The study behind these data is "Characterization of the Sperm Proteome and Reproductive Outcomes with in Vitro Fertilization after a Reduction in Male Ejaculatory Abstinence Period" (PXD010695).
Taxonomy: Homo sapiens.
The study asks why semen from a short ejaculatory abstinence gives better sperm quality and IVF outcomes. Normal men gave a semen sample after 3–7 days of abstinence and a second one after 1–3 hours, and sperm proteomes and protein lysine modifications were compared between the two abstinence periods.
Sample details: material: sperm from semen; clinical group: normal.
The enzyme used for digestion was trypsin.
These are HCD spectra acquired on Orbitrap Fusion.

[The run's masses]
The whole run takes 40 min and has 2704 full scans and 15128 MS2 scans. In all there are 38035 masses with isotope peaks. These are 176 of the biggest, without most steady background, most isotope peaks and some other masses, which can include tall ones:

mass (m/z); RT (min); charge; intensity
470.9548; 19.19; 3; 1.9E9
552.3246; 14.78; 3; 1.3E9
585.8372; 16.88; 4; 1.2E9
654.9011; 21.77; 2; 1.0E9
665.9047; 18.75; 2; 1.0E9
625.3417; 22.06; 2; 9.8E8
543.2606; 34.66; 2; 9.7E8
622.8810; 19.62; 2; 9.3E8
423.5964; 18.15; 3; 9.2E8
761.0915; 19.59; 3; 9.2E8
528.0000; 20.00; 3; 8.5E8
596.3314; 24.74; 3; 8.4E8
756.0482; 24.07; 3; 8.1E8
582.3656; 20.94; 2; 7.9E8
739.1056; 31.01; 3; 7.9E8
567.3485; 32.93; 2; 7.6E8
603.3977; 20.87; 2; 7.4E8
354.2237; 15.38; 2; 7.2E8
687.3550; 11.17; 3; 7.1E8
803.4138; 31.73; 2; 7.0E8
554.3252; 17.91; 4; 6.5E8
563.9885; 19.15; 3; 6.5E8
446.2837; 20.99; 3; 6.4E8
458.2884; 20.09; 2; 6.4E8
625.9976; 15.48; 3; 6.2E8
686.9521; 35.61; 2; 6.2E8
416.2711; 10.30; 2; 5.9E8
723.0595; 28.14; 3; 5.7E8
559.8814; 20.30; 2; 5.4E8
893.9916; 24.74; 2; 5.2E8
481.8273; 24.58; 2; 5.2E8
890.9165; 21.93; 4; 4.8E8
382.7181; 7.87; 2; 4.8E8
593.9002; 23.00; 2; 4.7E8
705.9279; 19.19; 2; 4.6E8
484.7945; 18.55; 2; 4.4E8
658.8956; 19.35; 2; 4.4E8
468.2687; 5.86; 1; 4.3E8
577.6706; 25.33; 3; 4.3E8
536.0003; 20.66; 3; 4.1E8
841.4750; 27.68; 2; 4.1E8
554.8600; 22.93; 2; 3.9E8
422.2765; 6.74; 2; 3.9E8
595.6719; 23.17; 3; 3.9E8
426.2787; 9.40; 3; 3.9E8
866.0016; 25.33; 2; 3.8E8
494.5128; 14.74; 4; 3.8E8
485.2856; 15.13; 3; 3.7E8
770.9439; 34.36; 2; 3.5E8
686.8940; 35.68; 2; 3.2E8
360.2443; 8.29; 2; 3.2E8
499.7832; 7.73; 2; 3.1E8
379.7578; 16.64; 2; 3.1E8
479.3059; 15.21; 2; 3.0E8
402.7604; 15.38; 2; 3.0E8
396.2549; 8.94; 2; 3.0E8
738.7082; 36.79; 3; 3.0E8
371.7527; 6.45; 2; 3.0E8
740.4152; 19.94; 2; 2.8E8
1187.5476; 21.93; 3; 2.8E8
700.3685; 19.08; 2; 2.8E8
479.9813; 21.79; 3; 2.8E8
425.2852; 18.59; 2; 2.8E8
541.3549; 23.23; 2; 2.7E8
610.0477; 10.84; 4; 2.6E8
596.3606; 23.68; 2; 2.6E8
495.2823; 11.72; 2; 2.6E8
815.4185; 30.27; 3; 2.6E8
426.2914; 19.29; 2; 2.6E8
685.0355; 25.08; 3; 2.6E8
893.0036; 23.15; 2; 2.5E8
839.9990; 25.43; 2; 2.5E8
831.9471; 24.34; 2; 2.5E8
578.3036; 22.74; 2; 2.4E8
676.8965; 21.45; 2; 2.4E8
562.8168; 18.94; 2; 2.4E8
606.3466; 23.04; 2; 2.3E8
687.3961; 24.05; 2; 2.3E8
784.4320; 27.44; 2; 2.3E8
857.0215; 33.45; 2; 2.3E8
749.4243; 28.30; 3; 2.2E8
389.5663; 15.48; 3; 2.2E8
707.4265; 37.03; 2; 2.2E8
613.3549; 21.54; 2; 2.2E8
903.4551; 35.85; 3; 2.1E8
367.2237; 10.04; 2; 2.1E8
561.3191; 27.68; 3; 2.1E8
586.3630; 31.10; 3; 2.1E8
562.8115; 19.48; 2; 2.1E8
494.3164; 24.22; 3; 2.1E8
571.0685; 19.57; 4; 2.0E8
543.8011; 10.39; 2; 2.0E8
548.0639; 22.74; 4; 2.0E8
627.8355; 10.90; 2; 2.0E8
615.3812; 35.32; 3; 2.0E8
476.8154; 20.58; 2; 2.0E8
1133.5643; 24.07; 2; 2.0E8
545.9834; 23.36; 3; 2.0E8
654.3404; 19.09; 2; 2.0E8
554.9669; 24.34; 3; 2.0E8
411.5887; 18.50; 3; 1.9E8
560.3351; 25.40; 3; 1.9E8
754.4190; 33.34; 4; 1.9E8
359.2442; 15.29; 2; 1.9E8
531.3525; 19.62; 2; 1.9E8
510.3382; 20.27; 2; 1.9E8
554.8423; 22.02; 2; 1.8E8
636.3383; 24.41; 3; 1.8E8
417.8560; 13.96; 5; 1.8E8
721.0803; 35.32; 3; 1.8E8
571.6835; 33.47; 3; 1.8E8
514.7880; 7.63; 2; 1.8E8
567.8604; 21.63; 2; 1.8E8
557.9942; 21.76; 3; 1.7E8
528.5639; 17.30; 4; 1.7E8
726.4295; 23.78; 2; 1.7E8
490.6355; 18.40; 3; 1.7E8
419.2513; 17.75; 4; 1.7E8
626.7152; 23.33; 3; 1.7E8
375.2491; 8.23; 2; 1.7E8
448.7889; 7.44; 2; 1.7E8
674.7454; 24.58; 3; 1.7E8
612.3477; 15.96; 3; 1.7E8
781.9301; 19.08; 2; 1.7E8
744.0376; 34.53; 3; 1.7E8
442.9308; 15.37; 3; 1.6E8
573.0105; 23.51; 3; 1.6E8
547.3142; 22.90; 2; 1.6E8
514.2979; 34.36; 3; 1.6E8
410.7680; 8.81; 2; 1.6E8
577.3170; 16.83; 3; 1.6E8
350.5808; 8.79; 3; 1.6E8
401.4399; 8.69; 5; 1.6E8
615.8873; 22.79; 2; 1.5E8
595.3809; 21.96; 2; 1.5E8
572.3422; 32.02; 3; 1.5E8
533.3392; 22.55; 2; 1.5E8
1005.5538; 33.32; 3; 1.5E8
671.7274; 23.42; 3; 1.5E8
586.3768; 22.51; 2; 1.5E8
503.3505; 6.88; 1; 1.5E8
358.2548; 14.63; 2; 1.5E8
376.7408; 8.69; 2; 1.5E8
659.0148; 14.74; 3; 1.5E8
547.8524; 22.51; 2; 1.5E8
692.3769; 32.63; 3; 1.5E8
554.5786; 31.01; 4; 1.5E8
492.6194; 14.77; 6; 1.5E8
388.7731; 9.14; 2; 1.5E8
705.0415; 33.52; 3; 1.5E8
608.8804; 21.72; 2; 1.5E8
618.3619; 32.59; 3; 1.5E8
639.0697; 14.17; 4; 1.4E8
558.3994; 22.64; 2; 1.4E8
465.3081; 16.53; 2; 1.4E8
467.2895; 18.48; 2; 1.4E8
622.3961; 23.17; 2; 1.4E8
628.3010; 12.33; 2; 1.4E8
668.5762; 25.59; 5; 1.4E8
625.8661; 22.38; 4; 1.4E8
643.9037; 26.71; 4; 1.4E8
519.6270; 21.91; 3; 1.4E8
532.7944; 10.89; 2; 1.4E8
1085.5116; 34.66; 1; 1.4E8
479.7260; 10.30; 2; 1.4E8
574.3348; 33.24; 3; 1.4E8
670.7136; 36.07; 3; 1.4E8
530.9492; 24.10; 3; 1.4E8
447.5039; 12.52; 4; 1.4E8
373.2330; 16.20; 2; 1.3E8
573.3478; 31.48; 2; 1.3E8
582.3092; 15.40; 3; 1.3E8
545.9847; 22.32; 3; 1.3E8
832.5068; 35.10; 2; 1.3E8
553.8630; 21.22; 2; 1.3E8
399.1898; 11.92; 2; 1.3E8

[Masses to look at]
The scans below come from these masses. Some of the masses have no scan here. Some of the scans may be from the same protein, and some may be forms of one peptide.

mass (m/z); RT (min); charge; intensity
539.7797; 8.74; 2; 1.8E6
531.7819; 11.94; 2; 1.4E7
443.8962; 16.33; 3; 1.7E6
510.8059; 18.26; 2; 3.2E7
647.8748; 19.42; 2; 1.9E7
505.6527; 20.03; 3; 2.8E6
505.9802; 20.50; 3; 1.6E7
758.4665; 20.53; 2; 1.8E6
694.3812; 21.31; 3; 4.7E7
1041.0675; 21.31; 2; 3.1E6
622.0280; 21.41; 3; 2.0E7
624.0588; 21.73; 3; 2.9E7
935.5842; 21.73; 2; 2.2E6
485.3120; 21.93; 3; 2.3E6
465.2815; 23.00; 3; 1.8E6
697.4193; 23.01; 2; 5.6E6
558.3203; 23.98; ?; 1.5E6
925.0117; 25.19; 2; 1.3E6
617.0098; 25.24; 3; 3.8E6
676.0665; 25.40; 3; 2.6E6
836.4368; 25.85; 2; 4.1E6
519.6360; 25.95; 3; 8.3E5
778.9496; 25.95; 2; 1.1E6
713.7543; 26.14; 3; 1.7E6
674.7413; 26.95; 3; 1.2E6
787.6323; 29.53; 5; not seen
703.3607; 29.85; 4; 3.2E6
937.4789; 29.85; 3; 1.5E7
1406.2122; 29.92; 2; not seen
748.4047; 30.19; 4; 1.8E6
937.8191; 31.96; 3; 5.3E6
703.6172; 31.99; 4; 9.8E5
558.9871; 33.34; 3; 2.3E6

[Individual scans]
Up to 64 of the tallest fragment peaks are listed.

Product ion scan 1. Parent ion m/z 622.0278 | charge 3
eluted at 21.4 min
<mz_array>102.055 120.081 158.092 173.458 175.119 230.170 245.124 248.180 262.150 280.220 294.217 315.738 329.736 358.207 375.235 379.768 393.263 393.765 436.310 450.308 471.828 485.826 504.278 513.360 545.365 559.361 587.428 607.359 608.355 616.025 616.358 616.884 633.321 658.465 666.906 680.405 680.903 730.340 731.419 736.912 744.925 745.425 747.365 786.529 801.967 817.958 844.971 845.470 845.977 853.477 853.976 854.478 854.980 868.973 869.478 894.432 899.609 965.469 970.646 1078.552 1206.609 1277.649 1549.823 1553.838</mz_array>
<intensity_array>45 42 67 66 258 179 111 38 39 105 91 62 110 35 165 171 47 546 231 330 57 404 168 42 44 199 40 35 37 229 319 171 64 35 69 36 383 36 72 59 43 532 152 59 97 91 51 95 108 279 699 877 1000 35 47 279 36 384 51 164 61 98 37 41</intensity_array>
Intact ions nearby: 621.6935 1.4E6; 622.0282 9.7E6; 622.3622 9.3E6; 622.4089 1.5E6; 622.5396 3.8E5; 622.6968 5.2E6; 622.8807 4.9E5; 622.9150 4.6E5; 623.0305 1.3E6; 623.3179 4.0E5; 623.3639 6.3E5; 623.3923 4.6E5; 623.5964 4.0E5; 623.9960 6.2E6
Peptide: (tmt)-K(tmt)AQIAFNEELSR (prob. 0.99)
From: Cilia- and flagella-associated protein 53 (CFAP53, Q96M91)
Identified fragments: 175.119 (y1); 262.150 (y2); 375.235 (y3); 504.278 (y4); 633.321 (y5); 747.365 (y6); 894.432 (y7); 965.469 (y8); 1078.552 (y9); 1206.609 (y10); 1277.649 (y11); 587.428 (b1); 294.217 (b1(2+)); 658.465 (b2); 329.736 (b2(2+)); 786.529 (b3); 393.765 (b3(2+)); 899.609 (b4); 450.308 (b4(2+)); 970.646 (b5); 485.826 (b5(2+)); 559.361 (b6(2+)); 680.903 (b8(2+)); 745.425 (b9(2+)); 801.967 (b10(2+)); 158.092 (y1-NH3); 245.124 (y2-NH3); 358.207 (y3-NH3); 730.340 (y6-NH3); 736.912 (b9-NH3(2+)); 616.025 (prec-H2O(3+)); 616.358 (prec-NH3(3+)); 102.055 (Imm-E); 120.081 (Imm-F); 230.170 (whole tag)

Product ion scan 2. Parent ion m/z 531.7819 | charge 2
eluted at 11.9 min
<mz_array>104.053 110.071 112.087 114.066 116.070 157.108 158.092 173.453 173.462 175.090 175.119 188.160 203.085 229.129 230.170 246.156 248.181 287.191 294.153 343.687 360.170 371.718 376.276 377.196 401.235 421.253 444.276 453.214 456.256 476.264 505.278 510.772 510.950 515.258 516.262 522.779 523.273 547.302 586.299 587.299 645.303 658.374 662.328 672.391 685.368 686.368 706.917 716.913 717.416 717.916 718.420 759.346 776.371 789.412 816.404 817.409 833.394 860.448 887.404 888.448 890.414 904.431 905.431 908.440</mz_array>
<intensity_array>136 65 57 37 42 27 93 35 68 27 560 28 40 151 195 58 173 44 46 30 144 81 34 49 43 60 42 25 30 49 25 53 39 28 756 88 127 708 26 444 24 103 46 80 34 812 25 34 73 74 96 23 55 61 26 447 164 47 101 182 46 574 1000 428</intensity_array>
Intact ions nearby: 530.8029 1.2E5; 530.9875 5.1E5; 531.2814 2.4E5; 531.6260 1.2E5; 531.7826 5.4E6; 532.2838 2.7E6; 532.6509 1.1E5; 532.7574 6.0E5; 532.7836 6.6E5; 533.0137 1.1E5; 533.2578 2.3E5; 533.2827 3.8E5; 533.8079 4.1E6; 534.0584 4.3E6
Peptide: (tmt)-GNDAVMAR (prob. 0.99)
From: Cytoplasmic aconitate hydratase (ACO1, P21399)
Identified fragments: 175.119 (y1); 246.156 (y2); 377.196 (y3); 476.264 (y4); 547.302 (y5); 662.328 (y6); 776.371 (y7); 287.191 (b1); 401.235 (b2); 516.262 (b3); 587.299 (b4); 686.368 (b5); 817.409 (b6); 888.448 (b7); 157.108 (y1-H2O); 158.092 (y1-NH3); 229.129 (y2-NH3); 360.170 (y3-NH3); 645.303 (y6-NH3); 759.346 (y7-NH3); 658.374 (a5); 789.412 (a6); 860.448 (a7); 522.779 (prec-H2O(2+)); 523.273 (prec-NH3(2+)); 175.090 (internal MA-CO); 203.085 (internal MA); 104.053 (Imm-M); 112.087 (Imm-R-NH3); 230.170 (whole tag)

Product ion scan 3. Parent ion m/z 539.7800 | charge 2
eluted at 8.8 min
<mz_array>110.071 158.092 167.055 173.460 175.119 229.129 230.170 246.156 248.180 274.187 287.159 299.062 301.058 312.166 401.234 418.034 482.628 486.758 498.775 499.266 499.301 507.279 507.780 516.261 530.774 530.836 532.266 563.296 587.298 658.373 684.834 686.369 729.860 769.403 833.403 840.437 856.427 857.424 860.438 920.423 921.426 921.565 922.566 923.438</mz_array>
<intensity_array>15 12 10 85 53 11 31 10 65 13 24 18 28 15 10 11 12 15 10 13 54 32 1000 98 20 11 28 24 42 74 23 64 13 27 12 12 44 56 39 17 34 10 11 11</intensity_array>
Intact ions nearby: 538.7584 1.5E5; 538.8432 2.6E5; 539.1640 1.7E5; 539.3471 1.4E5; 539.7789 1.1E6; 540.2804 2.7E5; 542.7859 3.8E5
Against scan 2, the neutral mass is about 16.00 Da heavier. The peaks in common include that scan's b2, b3, b4, b5, y1 and y2. Shifted by that mass: that scan's b6 to 833.403, y5 to 563.296.
Peptide: (tmt)-GNDAVM(ox)AR (prob. 0.99)
From: Cytoplasmic aconitate hydratase (ACO1, P21399)
Identified fragments: 175.119 (y1); 246.156 (y2); 563.296 (y5); 401.234 (b2); 516.261 (b3); 587.298 (b4); 686.369 (b5); 833.403 (b6); 158.092 (y1-NH3); 229.129 (y2-NH3); 499.301 (y5-CH4SO); 769.403 (b6-CH4SO); 840.437 (b7-CH4SO); 658.373 (a5); 507.780 (prec-CH4SO(2+)); 530.774 (prec-H2O(2+)); 230.170 (whole tag)

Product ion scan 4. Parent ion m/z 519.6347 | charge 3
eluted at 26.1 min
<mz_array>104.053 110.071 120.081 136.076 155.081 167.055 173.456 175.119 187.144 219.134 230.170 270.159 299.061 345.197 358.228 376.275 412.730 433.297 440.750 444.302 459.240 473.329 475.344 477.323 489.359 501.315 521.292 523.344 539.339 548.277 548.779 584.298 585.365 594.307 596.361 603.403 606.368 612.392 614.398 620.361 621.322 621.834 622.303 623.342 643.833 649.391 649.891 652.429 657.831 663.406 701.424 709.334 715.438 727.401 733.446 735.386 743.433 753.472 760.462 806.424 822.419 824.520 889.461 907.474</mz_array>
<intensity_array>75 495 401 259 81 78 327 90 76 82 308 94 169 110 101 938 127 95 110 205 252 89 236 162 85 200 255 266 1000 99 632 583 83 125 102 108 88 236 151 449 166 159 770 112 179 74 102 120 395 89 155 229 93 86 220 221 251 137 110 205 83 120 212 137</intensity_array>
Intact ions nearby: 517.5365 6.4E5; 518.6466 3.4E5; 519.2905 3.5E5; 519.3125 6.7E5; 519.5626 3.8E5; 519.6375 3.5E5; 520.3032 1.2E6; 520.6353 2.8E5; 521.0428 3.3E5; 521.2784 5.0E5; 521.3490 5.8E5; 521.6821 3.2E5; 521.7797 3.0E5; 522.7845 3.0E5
Peptide: (tmt)-QYVIPGM(ox)FK(tmt) (prob. 0.99)
From: Cytoplasmic aconitate hydratase (ACO1, P21399)
Identified fragments: 376.275 (y1); 523.344 (y2); 727.401 (y4); 412.730 (y5(2+)); 358.228 (b1); 521.292 (b2); 620.361 (b3); 733.446 (b4); 663.406 (y4-CH4SO); 715.438 (b4-H2O); 104.053 (Imm-M); 120.081 (Imm-F); 136.076 (Imm-Y); 230.170 (whole tag)

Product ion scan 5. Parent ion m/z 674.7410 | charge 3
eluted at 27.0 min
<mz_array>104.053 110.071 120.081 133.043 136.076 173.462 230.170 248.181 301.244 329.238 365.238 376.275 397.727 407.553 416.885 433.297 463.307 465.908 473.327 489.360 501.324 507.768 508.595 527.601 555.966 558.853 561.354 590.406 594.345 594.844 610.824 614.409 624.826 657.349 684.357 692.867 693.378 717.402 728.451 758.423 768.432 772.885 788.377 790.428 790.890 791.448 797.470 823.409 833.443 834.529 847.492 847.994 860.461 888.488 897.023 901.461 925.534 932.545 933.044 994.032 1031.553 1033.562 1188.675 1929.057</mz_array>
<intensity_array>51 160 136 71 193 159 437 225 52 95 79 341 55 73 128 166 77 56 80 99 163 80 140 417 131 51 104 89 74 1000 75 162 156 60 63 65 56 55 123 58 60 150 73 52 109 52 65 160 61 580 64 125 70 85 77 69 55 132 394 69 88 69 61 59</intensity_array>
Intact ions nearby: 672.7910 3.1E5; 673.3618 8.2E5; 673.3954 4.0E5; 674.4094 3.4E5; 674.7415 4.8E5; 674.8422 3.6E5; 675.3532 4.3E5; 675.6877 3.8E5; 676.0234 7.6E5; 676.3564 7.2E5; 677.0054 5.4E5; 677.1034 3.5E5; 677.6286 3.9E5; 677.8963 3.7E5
Peptide: (tmt)-VLC(cam)NK(tmt)DPFTLK(tmt) (prob. 0.95)
From: Protein-tyrosine sulfotransferase 2 (TPST2, O60704)
Identified fragments: 376.275 (y1); 489.360 (y2); 590.406 (y3); 834.529 (y5); 847.492 (y10(2+)); 329.238 (b1); 1188.675 (b6); 594.844 (b6(2+)); 758.423 (b9-H2O(2+)); 301.244 (a1); 120.081 (Imm-F); 133.043 (Imm-C(cam)); 230.170 (whole tag); 847.994 (y10(2+) 13C)

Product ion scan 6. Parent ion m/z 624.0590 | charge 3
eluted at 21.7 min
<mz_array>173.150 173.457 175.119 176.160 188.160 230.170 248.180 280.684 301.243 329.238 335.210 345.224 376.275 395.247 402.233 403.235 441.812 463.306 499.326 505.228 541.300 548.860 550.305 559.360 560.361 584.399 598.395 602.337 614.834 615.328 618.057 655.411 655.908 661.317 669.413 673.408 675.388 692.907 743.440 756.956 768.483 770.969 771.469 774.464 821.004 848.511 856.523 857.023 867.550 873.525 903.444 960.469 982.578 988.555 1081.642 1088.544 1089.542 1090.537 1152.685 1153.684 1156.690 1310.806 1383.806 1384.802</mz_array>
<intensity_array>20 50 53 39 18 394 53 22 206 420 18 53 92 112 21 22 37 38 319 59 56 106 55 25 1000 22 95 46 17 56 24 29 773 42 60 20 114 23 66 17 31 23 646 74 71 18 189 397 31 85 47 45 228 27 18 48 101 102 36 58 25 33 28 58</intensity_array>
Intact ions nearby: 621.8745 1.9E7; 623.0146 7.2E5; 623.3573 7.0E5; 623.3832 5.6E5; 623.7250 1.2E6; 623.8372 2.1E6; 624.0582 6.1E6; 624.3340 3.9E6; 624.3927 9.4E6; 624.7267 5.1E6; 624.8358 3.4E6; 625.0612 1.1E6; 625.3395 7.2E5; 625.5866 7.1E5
Peptide: (tmt)-VPVK(tmt)DVVDPSK(tmt) (prob. 0.99)
From: Filamin-B (FLNB, O75369)
Identified fragments: 376.275 (y1); 463.306 (y2); 560.361 (y3); 280.684 (y3(2+)); 675.388 (y4); 873.525 (y6); 988.555 (y7); 673.408 (y8(2+)); 771.469 (y10(2+)); 329.238 (b1); 441.812 (b4(2+)); 499.326 (b5(2+)); 548.860 (b6(2+)); 598.395 (b7(2+)); 1310.806 (b8); 655.908 (b8(2+)); 301.243 (a1); 618.057 (prec-H2O(3+)); 669.413 (internal PVK(tmt)D); 768.483 (internal PVK(tmt)DV); 867.550 (internal PVK(tmt)DVV); 230.170 (whole tag)

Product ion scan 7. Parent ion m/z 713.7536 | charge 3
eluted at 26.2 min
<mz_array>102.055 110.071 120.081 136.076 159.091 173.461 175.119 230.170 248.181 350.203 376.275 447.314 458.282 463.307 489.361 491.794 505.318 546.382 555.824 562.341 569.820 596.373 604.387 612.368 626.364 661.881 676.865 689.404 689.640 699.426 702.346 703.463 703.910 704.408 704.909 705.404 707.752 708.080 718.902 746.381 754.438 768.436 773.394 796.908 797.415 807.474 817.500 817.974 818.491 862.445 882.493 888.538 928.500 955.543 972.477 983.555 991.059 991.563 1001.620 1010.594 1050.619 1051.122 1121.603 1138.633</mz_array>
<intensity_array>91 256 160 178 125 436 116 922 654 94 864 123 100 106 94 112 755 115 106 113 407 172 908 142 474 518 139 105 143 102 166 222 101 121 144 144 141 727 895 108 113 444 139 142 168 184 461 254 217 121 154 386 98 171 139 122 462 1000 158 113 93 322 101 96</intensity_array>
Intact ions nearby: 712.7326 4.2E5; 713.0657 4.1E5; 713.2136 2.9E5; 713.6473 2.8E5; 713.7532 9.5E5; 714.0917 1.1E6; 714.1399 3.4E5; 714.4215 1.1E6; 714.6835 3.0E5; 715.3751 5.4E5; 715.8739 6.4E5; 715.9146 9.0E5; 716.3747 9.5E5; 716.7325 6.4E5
Peptide: (tmt)-NLRPNWQLANVVEK(tmt) (prob. 0.99)
From: E3 ubiquitin-protein ligase TRIM68 (TRIM68, Q6AZZ1)
Identified fragments: 376.275 (y1); 505.318 (y2); 604.387 (y3); 703.463 (y4); 817.500 (y5); 888.538 (y6); 1001.620 (y7); 1138.633 (b7); 569.820 (b7(2+)); 626.364 (b8(2+)); 661.881 (b9(2+)); 718.902 (b10(2+)); 768.436 (b11(2+)); 817.974 (b12(2+)); 882.493 (b13(2+)); 596.373 (b3-NH3); 807.474 (b5-NH3); 1121.603 (b7-NH3); 707.752 (prec-H2O(3+)); 708.080 (prec-NH3(3+)); 102.055 (Imm-E); 159.091 (Imm-W); 230.170 (whole tag)

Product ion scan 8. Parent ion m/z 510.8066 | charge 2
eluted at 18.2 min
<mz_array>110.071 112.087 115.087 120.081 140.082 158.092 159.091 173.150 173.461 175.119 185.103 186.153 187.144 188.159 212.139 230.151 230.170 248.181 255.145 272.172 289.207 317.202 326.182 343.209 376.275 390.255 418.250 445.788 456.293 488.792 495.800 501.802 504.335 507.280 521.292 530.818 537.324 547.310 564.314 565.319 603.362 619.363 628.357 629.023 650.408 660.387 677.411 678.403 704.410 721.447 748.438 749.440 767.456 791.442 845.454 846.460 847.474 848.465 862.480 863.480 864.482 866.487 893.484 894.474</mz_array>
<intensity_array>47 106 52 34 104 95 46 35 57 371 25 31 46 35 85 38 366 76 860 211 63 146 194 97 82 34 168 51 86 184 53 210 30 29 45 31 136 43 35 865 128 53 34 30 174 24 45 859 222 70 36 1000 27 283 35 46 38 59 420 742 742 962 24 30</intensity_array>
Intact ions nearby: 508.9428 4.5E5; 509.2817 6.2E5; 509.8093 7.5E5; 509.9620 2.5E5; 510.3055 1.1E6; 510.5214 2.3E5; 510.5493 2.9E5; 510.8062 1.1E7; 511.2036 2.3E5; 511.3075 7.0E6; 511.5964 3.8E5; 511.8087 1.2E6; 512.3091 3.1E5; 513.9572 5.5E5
Peptide: (tmt)-STFIAPR (prob. 0.99)
From: Cerebellin-1 (CBLN1, P23435) (or a close relative)
Identified fragments: 175.119 (y1); 272.172 (y2); 343.209 (y3); 456.293 (y4); 603.362 (y5); 704.410 (y6); 317.202 (b1); 418.250 (b2); 565.319 (b3); 678.403 (b4); 749.440 (b5); 158.092 (y1-NH3); 255.145 (y2-NH3); 326.182 (y3-NH3); 547.310 (b3-H2O); 660.387 (b4-H2O); 289.207 (a1); 390.255 (a2); 537.324 (a3); 650.408 (a4); 721.447 (a5); 501.802 (prec-H2O(2+)); 112.087 (Imm-R-NH3); 120.081 (Imm-F); 230.170 (whole tag)

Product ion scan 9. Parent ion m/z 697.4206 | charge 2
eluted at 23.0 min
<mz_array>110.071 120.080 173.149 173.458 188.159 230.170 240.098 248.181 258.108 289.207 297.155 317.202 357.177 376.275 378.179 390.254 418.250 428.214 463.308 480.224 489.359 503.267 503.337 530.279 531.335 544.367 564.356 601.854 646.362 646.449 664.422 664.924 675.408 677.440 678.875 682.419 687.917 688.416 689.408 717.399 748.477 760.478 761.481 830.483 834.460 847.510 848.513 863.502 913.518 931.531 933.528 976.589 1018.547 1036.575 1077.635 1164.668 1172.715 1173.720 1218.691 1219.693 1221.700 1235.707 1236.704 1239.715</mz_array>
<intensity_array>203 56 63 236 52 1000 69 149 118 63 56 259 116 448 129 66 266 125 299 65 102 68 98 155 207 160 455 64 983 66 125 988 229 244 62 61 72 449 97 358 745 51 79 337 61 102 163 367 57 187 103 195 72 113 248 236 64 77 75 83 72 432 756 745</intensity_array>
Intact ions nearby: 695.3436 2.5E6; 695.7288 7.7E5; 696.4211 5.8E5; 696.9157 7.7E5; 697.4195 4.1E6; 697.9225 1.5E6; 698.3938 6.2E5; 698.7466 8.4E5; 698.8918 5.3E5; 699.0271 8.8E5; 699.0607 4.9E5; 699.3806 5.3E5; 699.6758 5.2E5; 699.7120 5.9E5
Peptide: (tmt)-STIDALTSK(tmt) (prob. 0.99)
From: Anthrax toxin receptor-like (ANTXRL, A6NF34)
Identified fragments: 376.275 (y1); 463.308 (y2); 564.356 (y3); 677.440 (y4); 748.477 (y5); 863.502 (y6); 976.589 (y7); 1077.635 (y8); 317.202 (b1); 418.250 (b2); 531.335 (b3); 646.362 (b4); 717.399 (b5); 830.483 (b6); 931.531 (b7); 913.518 (b7-H2O); 289.207 (a1); 390.254 (a2); 503.337 (a3); 689.408 (a5); 688.416 (prec-H2O(2+)); 230.170 (whole tag)

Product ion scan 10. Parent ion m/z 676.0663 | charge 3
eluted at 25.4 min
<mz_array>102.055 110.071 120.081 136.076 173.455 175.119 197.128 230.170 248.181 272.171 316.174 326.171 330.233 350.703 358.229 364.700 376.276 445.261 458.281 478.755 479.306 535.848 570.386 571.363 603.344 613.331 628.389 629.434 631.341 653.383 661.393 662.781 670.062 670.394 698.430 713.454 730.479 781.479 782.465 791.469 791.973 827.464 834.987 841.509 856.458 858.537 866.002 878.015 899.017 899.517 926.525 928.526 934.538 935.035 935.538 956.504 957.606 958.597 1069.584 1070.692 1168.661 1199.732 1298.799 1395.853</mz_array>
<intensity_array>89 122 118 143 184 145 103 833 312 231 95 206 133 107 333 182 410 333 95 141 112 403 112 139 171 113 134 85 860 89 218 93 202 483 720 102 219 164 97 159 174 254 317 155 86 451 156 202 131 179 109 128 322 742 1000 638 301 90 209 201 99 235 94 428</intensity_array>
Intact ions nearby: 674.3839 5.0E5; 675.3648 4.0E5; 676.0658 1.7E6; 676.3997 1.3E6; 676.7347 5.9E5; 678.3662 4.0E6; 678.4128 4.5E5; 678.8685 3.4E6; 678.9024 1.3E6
Peptide: (tmt)-LK(tmt)EQLEWQLGPAR (prob. 0.90)
From: Microtubule cross-linking factor 1 (MTCL1, Q9Y4B5)
Identified fragments: 175.119 (y1); 827.464 (y7); 956.504 (y8); 478.755 (y8(2+)); 1069.584 (y9); 957.606 (b4); 479.306 (b4(2+)); 1070.692 (b5); 535.848 (b5(2+)); 1199.732 (b6); 926.525 (b12(2+)); 670.062 (prec-H2O(3+)); 670.394 (prec-NH3(3+)); 102.055 (Imm-E); 230.170 (whole tag)

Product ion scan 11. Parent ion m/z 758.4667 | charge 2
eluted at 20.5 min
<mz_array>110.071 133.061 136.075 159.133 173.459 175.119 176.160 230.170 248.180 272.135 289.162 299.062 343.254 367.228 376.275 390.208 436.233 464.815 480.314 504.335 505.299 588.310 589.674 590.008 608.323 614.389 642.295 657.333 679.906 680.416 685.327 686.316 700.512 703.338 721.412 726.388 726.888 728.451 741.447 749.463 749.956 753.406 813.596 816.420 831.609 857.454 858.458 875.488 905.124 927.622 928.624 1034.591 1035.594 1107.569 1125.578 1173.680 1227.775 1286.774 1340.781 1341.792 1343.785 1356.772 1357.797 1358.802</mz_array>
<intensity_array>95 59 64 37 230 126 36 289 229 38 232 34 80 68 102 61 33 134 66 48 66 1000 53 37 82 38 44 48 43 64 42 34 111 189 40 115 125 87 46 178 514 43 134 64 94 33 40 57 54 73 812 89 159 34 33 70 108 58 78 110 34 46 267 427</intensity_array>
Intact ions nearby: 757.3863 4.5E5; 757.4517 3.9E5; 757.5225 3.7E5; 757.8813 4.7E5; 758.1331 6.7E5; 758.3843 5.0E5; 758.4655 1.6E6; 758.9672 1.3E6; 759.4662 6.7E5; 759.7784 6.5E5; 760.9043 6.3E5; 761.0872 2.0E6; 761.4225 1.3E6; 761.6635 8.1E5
Peptide: (tmt)-IK(tmt)LN(deam)GLENR (prob. 0.99)
From: Filamin-B (FLNB, O75369)
Identified fragments: 175.119 (y1); 289.162 (y2); 588.310 (y5); 703.338 (y6); 816.420 (y7); 1173.680 (y8); 343.254 (b1); 700.512 (b2); 813.596 (b3); 928.624 (b4); 464.815 (b4(2+)); 1227.775 (b7); 614.389 (b7(2+)); 272.135 (y2-NH3); 685.327 (y6-H2O); 686.316 (y6-NH3); 749.463 (prec-H2O(2+)); 749.956 (prec-NH3(2+)); 230.170 (whole tag)

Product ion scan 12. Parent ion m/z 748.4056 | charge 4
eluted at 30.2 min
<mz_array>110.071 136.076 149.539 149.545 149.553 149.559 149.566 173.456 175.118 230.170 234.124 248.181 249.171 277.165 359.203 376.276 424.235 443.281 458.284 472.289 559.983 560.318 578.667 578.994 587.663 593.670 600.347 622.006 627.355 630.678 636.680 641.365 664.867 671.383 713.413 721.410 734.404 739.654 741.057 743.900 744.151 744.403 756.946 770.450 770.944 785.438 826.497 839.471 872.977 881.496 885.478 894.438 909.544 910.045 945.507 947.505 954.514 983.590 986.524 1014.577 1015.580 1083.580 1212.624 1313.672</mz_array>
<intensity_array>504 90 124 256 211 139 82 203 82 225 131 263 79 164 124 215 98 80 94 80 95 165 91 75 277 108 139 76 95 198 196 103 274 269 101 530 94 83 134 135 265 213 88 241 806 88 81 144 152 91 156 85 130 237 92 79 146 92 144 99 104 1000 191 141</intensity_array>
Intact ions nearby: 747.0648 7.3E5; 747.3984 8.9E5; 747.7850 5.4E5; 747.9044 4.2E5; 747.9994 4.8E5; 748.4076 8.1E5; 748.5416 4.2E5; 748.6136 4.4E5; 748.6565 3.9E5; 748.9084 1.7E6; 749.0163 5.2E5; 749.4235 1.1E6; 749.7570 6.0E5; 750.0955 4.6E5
Peptide: (tmt)-LDLERETIELVHTEPTDVAQLPSR (prob. 0.99)
From: Twinfilin-2 (TWF2, Q6IBS0)
Identified fragments: 175.118 (y1); 359.203 (y3); 472.289 (y4); 600.347 (y5); 671.383 (y6); 770.450 (y7); 885.478 (y8); 986.524 (y9); 1083.580 (y10); 1212.624 (y11); 1313.672 (y12); 458.284 (b2); 664.867 (b9(2+)); 721.410 (b10(2+)); 770.944 (b11(2+)); 839.471 (b12(2+)); 559.983 (b12(3+)); 593.670 (b13(3+)); 954.514 (b14(2+)); 636.680 (b14(3+)); 741.057 (b17(3+)); 945.507 (b14-H2O(2+)); 743.900 (prec-H2O(4+)); 744.151 (prec-NH3(4+)); 110.071 (Imm-H); 230.170 (whole tag); 560.318 (b12(3+) 13C); 744.403 (prec-NH3(4+) 13C)

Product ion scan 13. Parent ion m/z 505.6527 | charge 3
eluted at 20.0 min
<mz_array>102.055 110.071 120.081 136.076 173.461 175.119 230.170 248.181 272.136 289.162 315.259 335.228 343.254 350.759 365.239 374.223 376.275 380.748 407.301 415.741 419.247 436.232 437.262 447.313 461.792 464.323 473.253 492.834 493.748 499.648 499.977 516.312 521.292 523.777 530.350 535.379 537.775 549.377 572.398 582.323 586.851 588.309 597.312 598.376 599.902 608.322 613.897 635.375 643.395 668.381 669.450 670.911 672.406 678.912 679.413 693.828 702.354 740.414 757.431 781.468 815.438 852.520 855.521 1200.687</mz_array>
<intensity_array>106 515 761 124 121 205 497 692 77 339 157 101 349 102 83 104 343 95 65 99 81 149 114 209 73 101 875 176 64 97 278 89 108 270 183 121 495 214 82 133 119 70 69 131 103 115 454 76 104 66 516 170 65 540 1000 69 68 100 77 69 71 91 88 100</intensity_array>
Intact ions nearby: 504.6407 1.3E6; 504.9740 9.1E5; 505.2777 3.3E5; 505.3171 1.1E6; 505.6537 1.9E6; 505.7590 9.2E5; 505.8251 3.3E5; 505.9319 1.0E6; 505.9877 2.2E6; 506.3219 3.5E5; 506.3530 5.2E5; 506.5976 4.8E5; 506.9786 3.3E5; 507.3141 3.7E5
Relative to scan 11, this peptide measures about 0.98 Da lighter. The peaks in common include that scan's b1, y1, y2 and y5. Moved by the same mass, divided by the ion's charge: that scan's b4(2+) to 464.323, b7(2+) to 613.897, y6 to 702.354, y7 to 815.438.
Peptide: (tmt)-IK(tmt)LNGLENR (prob. 0.99)
From: Filamin-B (FLNB, O75369)
Identified fragments: 175.119 (y1); 289.162 (y2); 588.309 (y5); 702.354 (y6); 815.438 (y7); 586.851 (y8(2+)); 343.254 (b1); 350.759 (b2(2+)); 407.301 (b3(2+)); 464.323 (b4(2+)); 492.834 (b5(2+)); 549.377 (b6(2+)); 613.897 (b7(2+)); 272.136 (y2-NH3); 315.259 (a1); 499.648 (prec-H2O(3+)); 499.977 (prec-NH3(3+)); 102.055 (Imm-E); 230.170 (whole tag)

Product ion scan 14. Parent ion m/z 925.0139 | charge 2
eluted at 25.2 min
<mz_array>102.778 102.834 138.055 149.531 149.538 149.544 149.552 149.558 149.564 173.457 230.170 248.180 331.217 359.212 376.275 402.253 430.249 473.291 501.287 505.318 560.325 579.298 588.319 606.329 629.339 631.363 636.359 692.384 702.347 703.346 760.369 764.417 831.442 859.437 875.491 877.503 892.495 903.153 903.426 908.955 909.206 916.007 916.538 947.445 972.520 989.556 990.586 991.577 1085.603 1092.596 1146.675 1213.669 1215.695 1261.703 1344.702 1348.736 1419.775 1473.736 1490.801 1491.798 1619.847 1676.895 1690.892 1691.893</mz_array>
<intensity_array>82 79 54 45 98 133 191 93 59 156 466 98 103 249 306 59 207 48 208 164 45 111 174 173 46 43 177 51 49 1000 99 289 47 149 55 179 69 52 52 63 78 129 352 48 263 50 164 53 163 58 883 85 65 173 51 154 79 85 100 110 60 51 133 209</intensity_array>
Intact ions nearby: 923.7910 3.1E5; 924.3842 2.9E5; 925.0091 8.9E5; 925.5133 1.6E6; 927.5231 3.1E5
Peptide: (tmt)-EAASN(deam)GVLIQMEK(tmt) (prob. 0.99)
From: Cerebellin-1 (CBLN1, P23435)
Identified fragments: 376.275 (y1); 505.318 (y2); 636.359 (y3); 764.417 (y4); 877.503 (y5); 990.586 (y6); 1146.675 (y8); 1261.703 (y9); 1348.736 (y10); 1419.775 (y11); 1490.801 (y12); 359.212 (b1); 430.249 (b2); 501.287 (b3); 588.319 (b4); 703.346 (b5); 760.369 (b6); 859.437 (b7); 972.520 (b8); 1085.603 (b9); 1213.669 (b10); 1344.702 (b11); 1473.736 (b12); 331.217 (a1); 402.253 (a2); 473.291 (a3); 560.325 (a4); 831.442 (a7); 916.007 (prec-H2O(2+)); 230.170 (whole tag); 1491.798 (y12 13C)

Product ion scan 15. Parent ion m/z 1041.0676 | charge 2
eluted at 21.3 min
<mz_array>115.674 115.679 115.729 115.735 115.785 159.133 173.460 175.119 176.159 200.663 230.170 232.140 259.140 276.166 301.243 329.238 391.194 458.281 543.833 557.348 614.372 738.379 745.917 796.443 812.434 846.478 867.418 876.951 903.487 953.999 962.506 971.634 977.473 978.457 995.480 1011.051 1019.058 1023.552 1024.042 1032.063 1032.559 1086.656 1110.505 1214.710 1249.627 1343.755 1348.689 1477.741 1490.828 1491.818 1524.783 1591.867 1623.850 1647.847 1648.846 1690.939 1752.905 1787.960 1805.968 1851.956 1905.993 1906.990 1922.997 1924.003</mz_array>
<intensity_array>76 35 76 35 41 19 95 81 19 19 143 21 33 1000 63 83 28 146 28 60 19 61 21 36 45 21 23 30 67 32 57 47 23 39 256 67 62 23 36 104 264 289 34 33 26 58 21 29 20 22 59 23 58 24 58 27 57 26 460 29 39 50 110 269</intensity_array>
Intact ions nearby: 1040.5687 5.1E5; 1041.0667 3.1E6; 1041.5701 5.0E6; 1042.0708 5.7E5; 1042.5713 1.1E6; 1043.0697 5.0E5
Peptide: (tmt)-VEVGK(tmt)DQEFTVDTR (prob. 0.99)
From: Filamin-B (FLNB, O75369)
Identified fragments: 175.119 (y1); 276.166 (y2); 391.194 (y3); 738.379 (y6); 867.418 (y7); 995.480 (y8); 1110.505 (y9); 1524.783 (y11); 1623.850 (y12); 812.434 (y12(2+)); 1752.905 (y13); 876.951 (y13(2+)); 329.238 (b1); 458.281 (b2); 557.348 (b3); 614.372 (b4); 971.634 (b5); 1086.656 (b6); 1214.710 (b7); 1343.755 (b8); 1490.828 (b9); 745.917 (b9(2+)); 1591.867 (b10); 796.443 (b10(2+)); 1690.939 (b11); 1805.968 (b12); 903.487 (b12(2+)); 259.140 (y2-NH3); 977.473 (y8-H2O); 978.457 (y8-NH3); 1787.960 (b12-H2O); 301.243 (a1); 1032.063 (prec-H2O(2+)); 1032.559 (prec-NH3(2+)); 230.170 (whole tag); 1491.818 (b9 13C)

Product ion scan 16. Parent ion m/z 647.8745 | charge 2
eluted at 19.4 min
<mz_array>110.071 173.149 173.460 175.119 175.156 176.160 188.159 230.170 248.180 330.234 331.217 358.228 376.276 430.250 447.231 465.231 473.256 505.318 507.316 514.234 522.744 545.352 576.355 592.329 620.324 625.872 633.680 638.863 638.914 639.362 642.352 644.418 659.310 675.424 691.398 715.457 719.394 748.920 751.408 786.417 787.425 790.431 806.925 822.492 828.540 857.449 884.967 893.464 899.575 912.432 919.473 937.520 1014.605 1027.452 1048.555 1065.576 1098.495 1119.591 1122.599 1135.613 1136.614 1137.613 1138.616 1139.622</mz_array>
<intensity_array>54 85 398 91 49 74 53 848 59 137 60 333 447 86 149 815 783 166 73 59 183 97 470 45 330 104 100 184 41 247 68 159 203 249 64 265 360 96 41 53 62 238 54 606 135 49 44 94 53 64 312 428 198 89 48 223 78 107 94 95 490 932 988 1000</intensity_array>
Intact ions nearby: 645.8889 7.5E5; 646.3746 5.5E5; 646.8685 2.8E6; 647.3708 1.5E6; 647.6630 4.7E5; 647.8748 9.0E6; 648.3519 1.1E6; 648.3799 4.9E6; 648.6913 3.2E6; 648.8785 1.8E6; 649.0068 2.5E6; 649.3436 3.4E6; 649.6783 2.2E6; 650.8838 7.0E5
Peptide: (tmt)-QDFVAEK(tmt) (prob. 0.99)
From: Cilia- and flagella-associated protein 53 (CFAP53, Q96M91)
Identified fragments: 376.276 (y1); 505.318 (y2); 576.355 (y3); 675.424 (y4); 822.492 (y5); 937.520 (y6); 358.228 (b1); 473.256 (b2); 620.324 (b3); 719.394 (b4); 790.431 (b5); 919.473 (b6); 330.234 (a1); 592.329 (a3); 691.398 (a4); 638.863 (prec-H2O(2+)); 639.362 (prec-NH3(2+)); 230.170 (whole tag)

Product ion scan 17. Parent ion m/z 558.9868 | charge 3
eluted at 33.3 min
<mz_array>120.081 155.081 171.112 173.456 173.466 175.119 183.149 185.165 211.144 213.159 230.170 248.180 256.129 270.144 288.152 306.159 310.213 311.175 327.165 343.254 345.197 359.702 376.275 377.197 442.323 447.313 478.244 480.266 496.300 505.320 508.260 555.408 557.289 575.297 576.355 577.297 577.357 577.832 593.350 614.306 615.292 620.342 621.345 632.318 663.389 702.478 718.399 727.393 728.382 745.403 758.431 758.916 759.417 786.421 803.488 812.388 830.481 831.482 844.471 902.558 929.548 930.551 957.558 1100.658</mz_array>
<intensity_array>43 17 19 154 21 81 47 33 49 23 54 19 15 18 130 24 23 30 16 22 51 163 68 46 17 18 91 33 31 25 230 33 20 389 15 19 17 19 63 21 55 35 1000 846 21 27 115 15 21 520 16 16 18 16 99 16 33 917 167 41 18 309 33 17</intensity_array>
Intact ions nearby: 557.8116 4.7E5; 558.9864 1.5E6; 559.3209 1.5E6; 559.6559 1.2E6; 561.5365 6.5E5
Peptide: (tmt)-DYLPLVLGPTAMR (prob. 0.99)
From: Myeloperoxidase (MPO, P05164)
Identified fragments: 175.119 (y1); 306.159 (y2); 377.197 (y3); 478.244 (y4); 575.297 (y5); 288.152 (y5(2+)); 632.318 (y6); 745.403 (y7); 844.471 (y8); 957.558 (y9); 345.197 (b1); 508.260 (b2); 621.345 (b3); 718.399 (b4); 831.482 (b5); 930.551 (b6); 1100.658 (b8); 557.289 (y5-H2O); 614.306 (y6-H2O); 615.292 (y6-NH3); 727.393 (y7-H2O); 728.382 (y7-NH3); 480.266 (a2); 593.350 (a3); 803.488 (a5); 902.558 (a6); 155.081 (internal GP); 171.112 (internal LG); 183.149 (internal LP-CO); 185.165 (internal LV-CO); 211.144 (internal LP); 213.159 (internal LV); 256.129 (internal GPT); 270.144 (internal PTA); 310.213 (internal PLV); 327.165 (internal GPTA); 230.170 (whole tag)

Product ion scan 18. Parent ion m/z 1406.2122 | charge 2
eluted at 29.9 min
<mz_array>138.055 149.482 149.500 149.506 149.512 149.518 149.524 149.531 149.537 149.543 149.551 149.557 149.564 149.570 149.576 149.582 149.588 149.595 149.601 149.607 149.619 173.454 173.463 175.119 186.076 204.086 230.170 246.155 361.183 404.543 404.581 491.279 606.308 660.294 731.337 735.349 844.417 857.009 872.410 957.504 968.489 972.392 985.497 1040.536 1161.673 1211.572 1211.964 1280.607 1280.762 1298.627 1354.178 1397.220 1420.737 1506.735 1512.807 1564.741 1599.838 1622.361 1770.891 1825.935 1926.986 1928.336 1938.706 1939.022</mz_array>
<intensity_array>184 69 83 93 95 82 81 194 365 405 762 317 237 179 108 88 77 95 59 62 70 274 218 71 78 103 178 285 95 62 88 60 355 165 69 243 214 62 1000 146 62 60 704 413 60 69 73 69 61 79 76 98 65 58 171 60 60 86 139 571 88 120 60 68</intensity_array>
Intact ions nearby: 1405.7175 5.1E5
Peptide: (tmt)-FNDEHIPESPYLVPVIAPSDDAR at M+1 (prob. 0.99)
From: Filamin-B (FLNB, O75369)
Identified fragments: 175.119 (y1); 246.155 (y2); 361.183 (y3); 660.294 (y6); 731.337 (y7); 844.417 (y8); 1040.536 (y10); 1512.807 (y14); 1599.838 (y15); 1825.935 (y17); 1939.022 (y18); 491.279 (b2); 606.308 (b3); 735.349 (b4); 872.410 (b5); 985.497 (b6); 1298.627 (b9); 1770.891 (b13); 1280.607 (b9-H2O); 957.504 (a6); 230.170 (whole tag)

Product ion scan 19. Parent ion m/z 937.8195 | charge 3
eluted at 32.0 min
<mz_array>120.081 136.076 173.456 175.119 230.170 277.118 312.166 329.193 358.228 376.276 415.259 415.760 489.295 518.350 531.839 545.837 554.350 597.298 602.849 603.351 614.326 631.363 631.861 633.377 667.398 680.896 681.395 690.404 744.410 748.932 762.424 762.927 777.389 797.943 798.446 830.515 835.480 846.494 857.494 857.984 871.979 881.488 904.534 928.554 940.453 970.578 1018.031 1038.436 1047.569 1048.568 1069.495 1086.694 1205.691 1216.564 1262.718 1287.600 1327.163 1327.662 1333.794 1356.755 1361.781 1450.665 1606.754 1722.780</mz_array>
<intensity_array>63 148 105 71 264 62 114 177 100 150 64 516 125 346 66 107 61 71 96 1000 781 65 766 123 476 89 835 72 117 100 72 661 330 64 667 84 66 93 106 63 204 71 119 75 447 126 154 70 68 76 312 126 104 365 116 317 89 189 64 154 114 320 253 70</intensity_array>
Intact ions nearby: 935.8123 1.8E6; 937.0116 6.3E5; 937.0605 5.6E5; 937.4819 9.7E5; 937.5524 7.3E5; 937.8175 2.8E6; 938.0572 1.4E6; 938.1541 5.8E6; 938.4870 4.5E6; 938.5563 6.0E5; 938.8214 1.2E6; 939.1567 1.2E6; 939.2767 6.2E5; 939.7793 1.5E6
Peptide: (tmt)-QK(tmt)DFLDGVYAFEYYPSTPGR (prob. 0.99)
From: Filamin-B (FLNB, O75369)
Identified fragments: 175.119 (y1); 329.193 (y3); 614.326 (y6); 777.389 (y7); 940.453 (y8); 1069.495 (y9); 1216.564 (y10); 1287.600 (y11); 1450.665 (y12); 1606.754 (y14); 358.228 (b1); 830.515 (b3); 415.760 (b3(2+)); 489.295 (b4(2+)); 545.837 (b5(2+)); 1205.691 (b6); 603.351 (b6(2+)); 1262.718 (b7); 631.861 (b7(2+)); 1361.781 (b8); 681.395 (b8(2+)); 762.927 (b9(2+)); 798.446 (b10(2+)); 871.979 (b11(2+)); 1018.031 (b13(2+)); 312.166 (y3-NH3); 597.298 (y6-NH3); 1333.794 (a8); 277.118 (internal FE); 120.081 (Imm-F); 136.076 (Imm-Y); 230.170 (whole tag)

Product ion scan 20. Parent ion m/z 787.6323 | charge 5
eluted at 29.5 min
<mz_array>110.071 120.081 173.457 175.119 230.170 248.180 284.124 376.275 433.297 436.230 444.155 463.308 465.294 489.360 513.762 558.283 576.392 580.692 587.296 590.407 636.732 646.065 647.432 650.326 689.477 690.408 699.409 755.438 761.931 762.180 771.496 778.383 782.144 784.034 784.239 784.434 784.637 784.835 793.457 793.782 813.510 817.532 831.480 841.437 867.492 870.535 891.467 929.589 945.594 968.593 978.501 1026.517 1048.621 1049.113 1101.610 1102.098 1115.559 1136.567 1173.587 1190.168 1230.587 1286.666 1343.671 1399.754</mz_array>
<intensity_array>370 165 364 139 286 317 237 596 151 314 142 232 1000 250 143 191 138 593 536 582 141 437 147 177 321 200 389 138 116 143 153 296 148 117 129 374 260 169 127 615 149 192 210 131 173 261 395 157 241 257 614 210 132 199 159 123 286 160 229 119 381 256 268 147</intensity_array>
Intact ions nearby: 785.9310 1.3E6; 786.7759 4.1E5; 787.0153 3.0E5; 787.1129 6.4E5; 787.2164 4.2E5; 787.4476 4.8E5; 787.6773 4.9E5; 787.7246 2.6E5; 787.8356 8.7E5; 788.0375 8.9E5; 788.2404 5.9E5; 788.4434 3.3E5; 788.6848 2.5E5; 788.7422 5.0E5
Peptide: (tmt)-K(tmt)LGGDPEK(tmt)INPVC(cam)PADLVIDHSIQVDFNR (prob. 0.99)
From: Cytoplasmic aconitate hydratase (ACO1, P21399)
Identified fragments: 175.119 (y1); 436.230 (y3); 650.326 (y5); 778.383 (y6); 891.467 (y7); 978.501 (y8); 1115.559 (y9); 558.283 (y9(2+)); 1230.587 (y10); 1343.671 (y11); 929.589 (b5); 465.294 (b5(2+)); 813.510 (b9(2+)); 870.535 (b10(2+)); 580.692 (b10(3+)); 968.593 (b12(2+)); 646.065 (b12(3+)); 699.409 (b13(3+)); 755.438 (b15(3+)); 1190.168 (b16(2+)); 793.782 (b16(3+)); 831.480 (b17(3+)); 784.034 (prec-H2O(5+)); 284.124 (internal PAD); 444.155 (internal C(cam)PAD); 110.071 (Imm-H); 120.081 (Imm-F); 230.170 (whole tag); 784.239 (prec-H2O(5+) 13C); 784.434 (prec-H2O(5+) 13C2); 784.637 (prec-H2O(5+) 13C3)

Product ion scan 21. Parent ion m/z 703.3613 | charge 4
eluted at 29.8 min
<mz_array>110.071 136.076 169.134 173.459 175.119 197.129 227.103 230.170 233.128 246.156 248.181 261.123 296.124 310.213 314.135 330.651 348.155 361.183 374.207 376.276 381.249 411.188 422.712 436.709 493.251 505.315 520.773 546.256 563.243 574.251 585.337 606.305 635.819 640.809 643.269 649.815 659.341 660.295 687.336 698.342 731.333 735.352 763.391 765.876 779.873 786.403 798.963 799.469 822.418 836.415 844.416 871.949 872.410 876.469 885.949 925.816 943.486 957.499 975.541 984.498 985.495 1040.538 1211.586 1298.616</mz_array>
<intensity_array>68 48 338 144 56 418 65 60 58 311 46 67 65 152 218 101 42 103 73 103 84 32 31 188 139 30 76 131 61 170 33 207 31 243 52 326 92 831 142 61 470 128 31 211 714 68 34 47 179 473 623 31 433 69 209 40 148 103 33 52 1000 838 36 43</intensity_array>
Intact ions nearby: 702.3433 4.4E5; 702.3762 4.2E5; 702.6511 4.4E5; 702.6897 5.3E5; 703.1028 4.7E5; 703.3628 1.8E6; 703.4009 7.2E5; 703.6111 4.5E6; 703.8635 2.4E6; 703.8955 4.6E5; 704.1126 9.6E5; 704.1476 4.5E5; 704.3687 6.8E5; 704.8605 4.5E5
Peptide: (tmt)-FNDEHIPESPYLVPVIAPSDDAR (prob. 0.99)
From: Filamin-B (FLNB, O75369)
Identified fragments: 175.119 (y1); 246.156 (y2); 361.183 (y3); 563.243 (y5); 660.295 (y6); 330.651 (y6(2+)); 731.333 (y7); 844.416 (y8); 422.712 (y8(2+)); 943.486 (y9); 1040.538 (y10); 520.773 (y10(2+)); 606.305 (b3); 735.352 (b4); 872.410 (b5); 436.709 (b5(2+)); 985.495 (b6); 493.251 (b6(2+)); 1211.586 (b8); 1298.616 (b9); 649.815 (b9(2+)); 698.342 (b10(2+)); 779.873 (b11(2+)); 836.415 (b12(2+)); 885.949 (b13(2+)); 643.269 (y6-NH3); 640.809 (b9-H2O(2+)); 957.499 (a6); 169.134 (internal VP-CO); 197.129 (internal VP); 227.103 (internal PE); 233.128 (internal PY-CO); 261.123 (internal PY); 296.124 (internal PES-H2O); 310.213 (internal LVP); 314.135 (internal PES); 348.155 (internal SPY); 374.207 (internal PYL); 381.249 (internal PVIA); 411.188 (internal PESP); 574.251 (internal PESPY); 687.336 (internal PESPYL); 110.071 (Imm-H); 136.076 (Imm-Y); 230.170 (whole tag)

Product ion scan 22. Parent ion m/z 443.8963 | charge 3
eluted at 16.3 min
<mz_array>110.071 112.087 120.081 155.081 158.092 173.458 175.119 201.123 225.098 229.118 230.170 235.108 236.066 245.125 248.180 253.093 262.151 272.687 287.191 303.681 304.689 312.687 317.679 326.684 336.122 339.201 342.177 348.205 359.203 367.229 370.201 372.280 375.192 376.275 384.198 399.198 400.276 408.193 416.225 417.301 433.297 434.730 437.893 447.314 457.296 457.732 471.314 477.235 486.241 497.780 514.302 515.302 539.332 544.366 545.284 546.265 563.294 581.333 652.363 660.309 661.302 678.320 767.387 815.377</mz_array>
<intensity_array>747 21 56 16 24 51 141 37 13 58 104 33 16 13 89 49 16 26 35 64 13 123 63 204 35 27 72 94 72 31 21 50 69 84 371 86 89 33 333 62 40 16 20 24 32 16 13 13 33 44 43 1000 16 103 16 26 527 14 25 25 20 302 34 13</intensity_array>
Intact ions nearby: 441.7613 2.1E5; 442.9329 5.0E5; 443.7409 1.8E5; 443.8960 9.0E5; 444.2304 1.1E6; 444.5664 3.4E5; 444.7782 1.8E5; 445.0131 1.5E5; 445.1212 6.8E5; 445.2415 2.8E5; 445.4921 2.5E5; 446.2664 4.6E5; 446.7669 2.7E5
Peptide: (tmt)-GLDHDFGPSR (prob. 0.99)
From: Tight junction protein 2 (TJP2, Q9UDY2)
Identified fragments: 175.119 (y1); 262.151 (y2); 359.203 (y3); 416.225 (y4); 563.294 (y5); 678.320 (y6); 815.377 (y7); 408.193 (y7(2+)); 287.191 (b1); 400.276 (b2); 515.302 (b3); 652.363 (b4); 326.684 (b4(2+)); 767.387 (b5); 384.198 (b5(2+)); 457.732 (b6(2+)); 486.241 (b7(2+)); 158.092 (y1-NH3); 245.125 (y2-NH3); 342.177 (y3-NH3); 399.198 (y4-NH3); 545.284 (y5-H2O); 546.265 (y5-NH3); 660.309 (y6-H2O); 317.679 (b4-H2O(2+)); 375.192 (b5-H2O(2+)); 477.235 (b7-H2O(2+)); 372.280 (a2); 437.893 (prec-H2O(3+)); 155.081 (internal GP); 201.123 (internal LD-CO); 225.098 (internal DH-CO); 229.118 (internal LD); 253.093 (internal DH); 110.071 (Imm-H); 112.087 (Imm-R-NH3); 120.081 (Imm-F); 230.170 (whole tag)

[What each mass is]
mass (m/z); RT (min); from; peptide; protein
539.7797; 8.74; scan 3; (tmt)-GNDAVM(ox)AR; ACO1
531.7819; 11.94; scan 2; (tmt)-GNDAVMAR; ACO1
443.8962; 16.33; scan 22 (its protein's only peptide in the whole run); (tmt)-GLDHDFGPSR; TJP2 (rests on one peptide)
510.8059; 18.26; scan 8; (tmt)-STFIAPR; CBLN1 (or a close relative)
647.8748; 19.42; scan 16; (tmt)-QDFVAEK(tmt); CFAP53
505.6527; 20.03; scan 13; (tmt)-IK(tmt)LNGLENR; FLNB
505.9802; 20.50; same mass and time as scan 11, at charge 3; (tmt)-IK(tmt)LN(deam)GLENR; FLNB
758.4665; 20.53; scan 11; (tmt)-IK(tmt)LN(deam)GLENR; FLNB
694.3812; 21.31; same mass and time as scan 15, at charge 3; (tmt)-VEVGK(tmt)DQEFTVDTR; FLNB
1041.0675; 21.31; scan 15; (tmt)-VEVGK(tmt)DQEFTVDTR; FLNB
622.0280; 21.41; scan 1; (tmt)-K(tmt)AQIAFNEELSR; CFAP53
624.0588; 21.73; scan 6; (tmt)-VPVK(tmt)DVVDPSK(tmt); FLNB
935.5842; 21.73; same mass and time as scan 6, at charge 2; (tmt)-VPVK(tmt)DVVDPSK(tmt); FLNB
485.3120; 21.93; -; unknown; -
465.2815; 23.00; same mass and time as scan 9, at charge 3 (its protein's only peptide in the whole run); (tmt)-STIDALTSK(tmt); ANTXRL (rests on one peptide)
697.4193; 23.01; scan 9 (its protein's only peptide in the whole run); (tmt)-STIDALTSK(tmt); ANTXRL (rests on one peptide)
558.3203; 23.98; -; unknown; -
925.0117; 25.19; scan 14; (tmt)-EAASN(deam)GVLIQMEK(tmt); CBLN1
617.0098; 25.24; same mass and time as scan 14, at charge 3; (tmt)-EAASN(deam)GVLIQMEK(tmt); CBLN1
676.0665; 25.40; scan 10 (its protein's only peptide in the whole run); (tmt)-LK(tmt)EQLEWQLGPAR; MTCL1 (rests on one peptide)
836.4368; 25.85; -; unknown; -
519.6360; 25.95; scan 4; (tmt)-QYVIPGM(ox)FK(tmt); ACO1
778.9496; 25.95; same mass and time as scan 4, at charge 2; (tmt)-QYVIPGM(ox)FK(tmt); ACO1
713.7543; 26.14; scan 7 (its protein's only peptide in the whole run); (tmt)-NLRPNWQLANVVEK(tmt); TRIM68 (rests on one peptide)
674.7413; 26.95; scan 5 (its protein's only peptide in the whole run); (tmt)-VLC(cam)NK(tmt)DPFTLK(tmt); TPST2 (rests on one peptide)
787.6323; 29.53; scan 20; (tmt)-K(tmt)LGGDPEK(tmt)INPVC(cam)PADLVIDHSIQVDFNR; ACO1
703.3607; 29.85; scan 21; (tmt)-FNDEHIPESPYLVPVIAPSDDAR; FLNB
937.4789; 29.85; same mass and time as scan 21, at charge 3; (tmt)-FNDEHIPESPYLVPVIAPSDDAR; FLNB
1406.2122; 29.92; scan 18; (tmt)-FNDEHIPESPYLVPVIAPSDDAR at M+1; FLNB
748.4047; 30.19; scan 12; (tmt)-LDLERETIELVHTEPTDVAQLPSR; TWF2
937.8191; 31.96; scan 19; (tmt)-QK(tmt)DFLDGVYAFEYYPSTPGR; FLNB
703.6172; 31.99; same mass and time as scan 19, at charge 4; (tmt)-QK(tmt)DFLDGVYAFEYYPSTPGR; FLNB
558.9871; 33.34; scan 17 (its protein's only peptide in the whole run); (tmt)-DYLPLVLGPTAMR; MPO (rests on one peptide)

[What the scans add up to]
- Scans 1 and 16: 2 peptides of Cilia- and flagella-associated protein 53 (CFAP53, Q96M91). These scans cover residues 146-152 and 181-192 of its 514 residues.
- Scans 2, 3, 4 and 20: 3 peptides of Cytoplasmic aconitate hydratase (ACO1, P21399). These scans cover residues 106-134, 602-610 and 714-721 of its 889 residues.
- Scans 6, 11, 13, 15, 18, 19 and 21: 5 peptides of Filamin-B (FLNB, O75369). These scans cover residues 503-522, 947-969, 1413-1423 and 2266-2288 of its 2602 residues.
- Scans 8 and 14: 2 peptides of Cerebellin-1 (CBLN1, P23435). These scans cover residues 102-108 and 151-163 of its 193 residues. 1 of the peptides could also come from a close relative.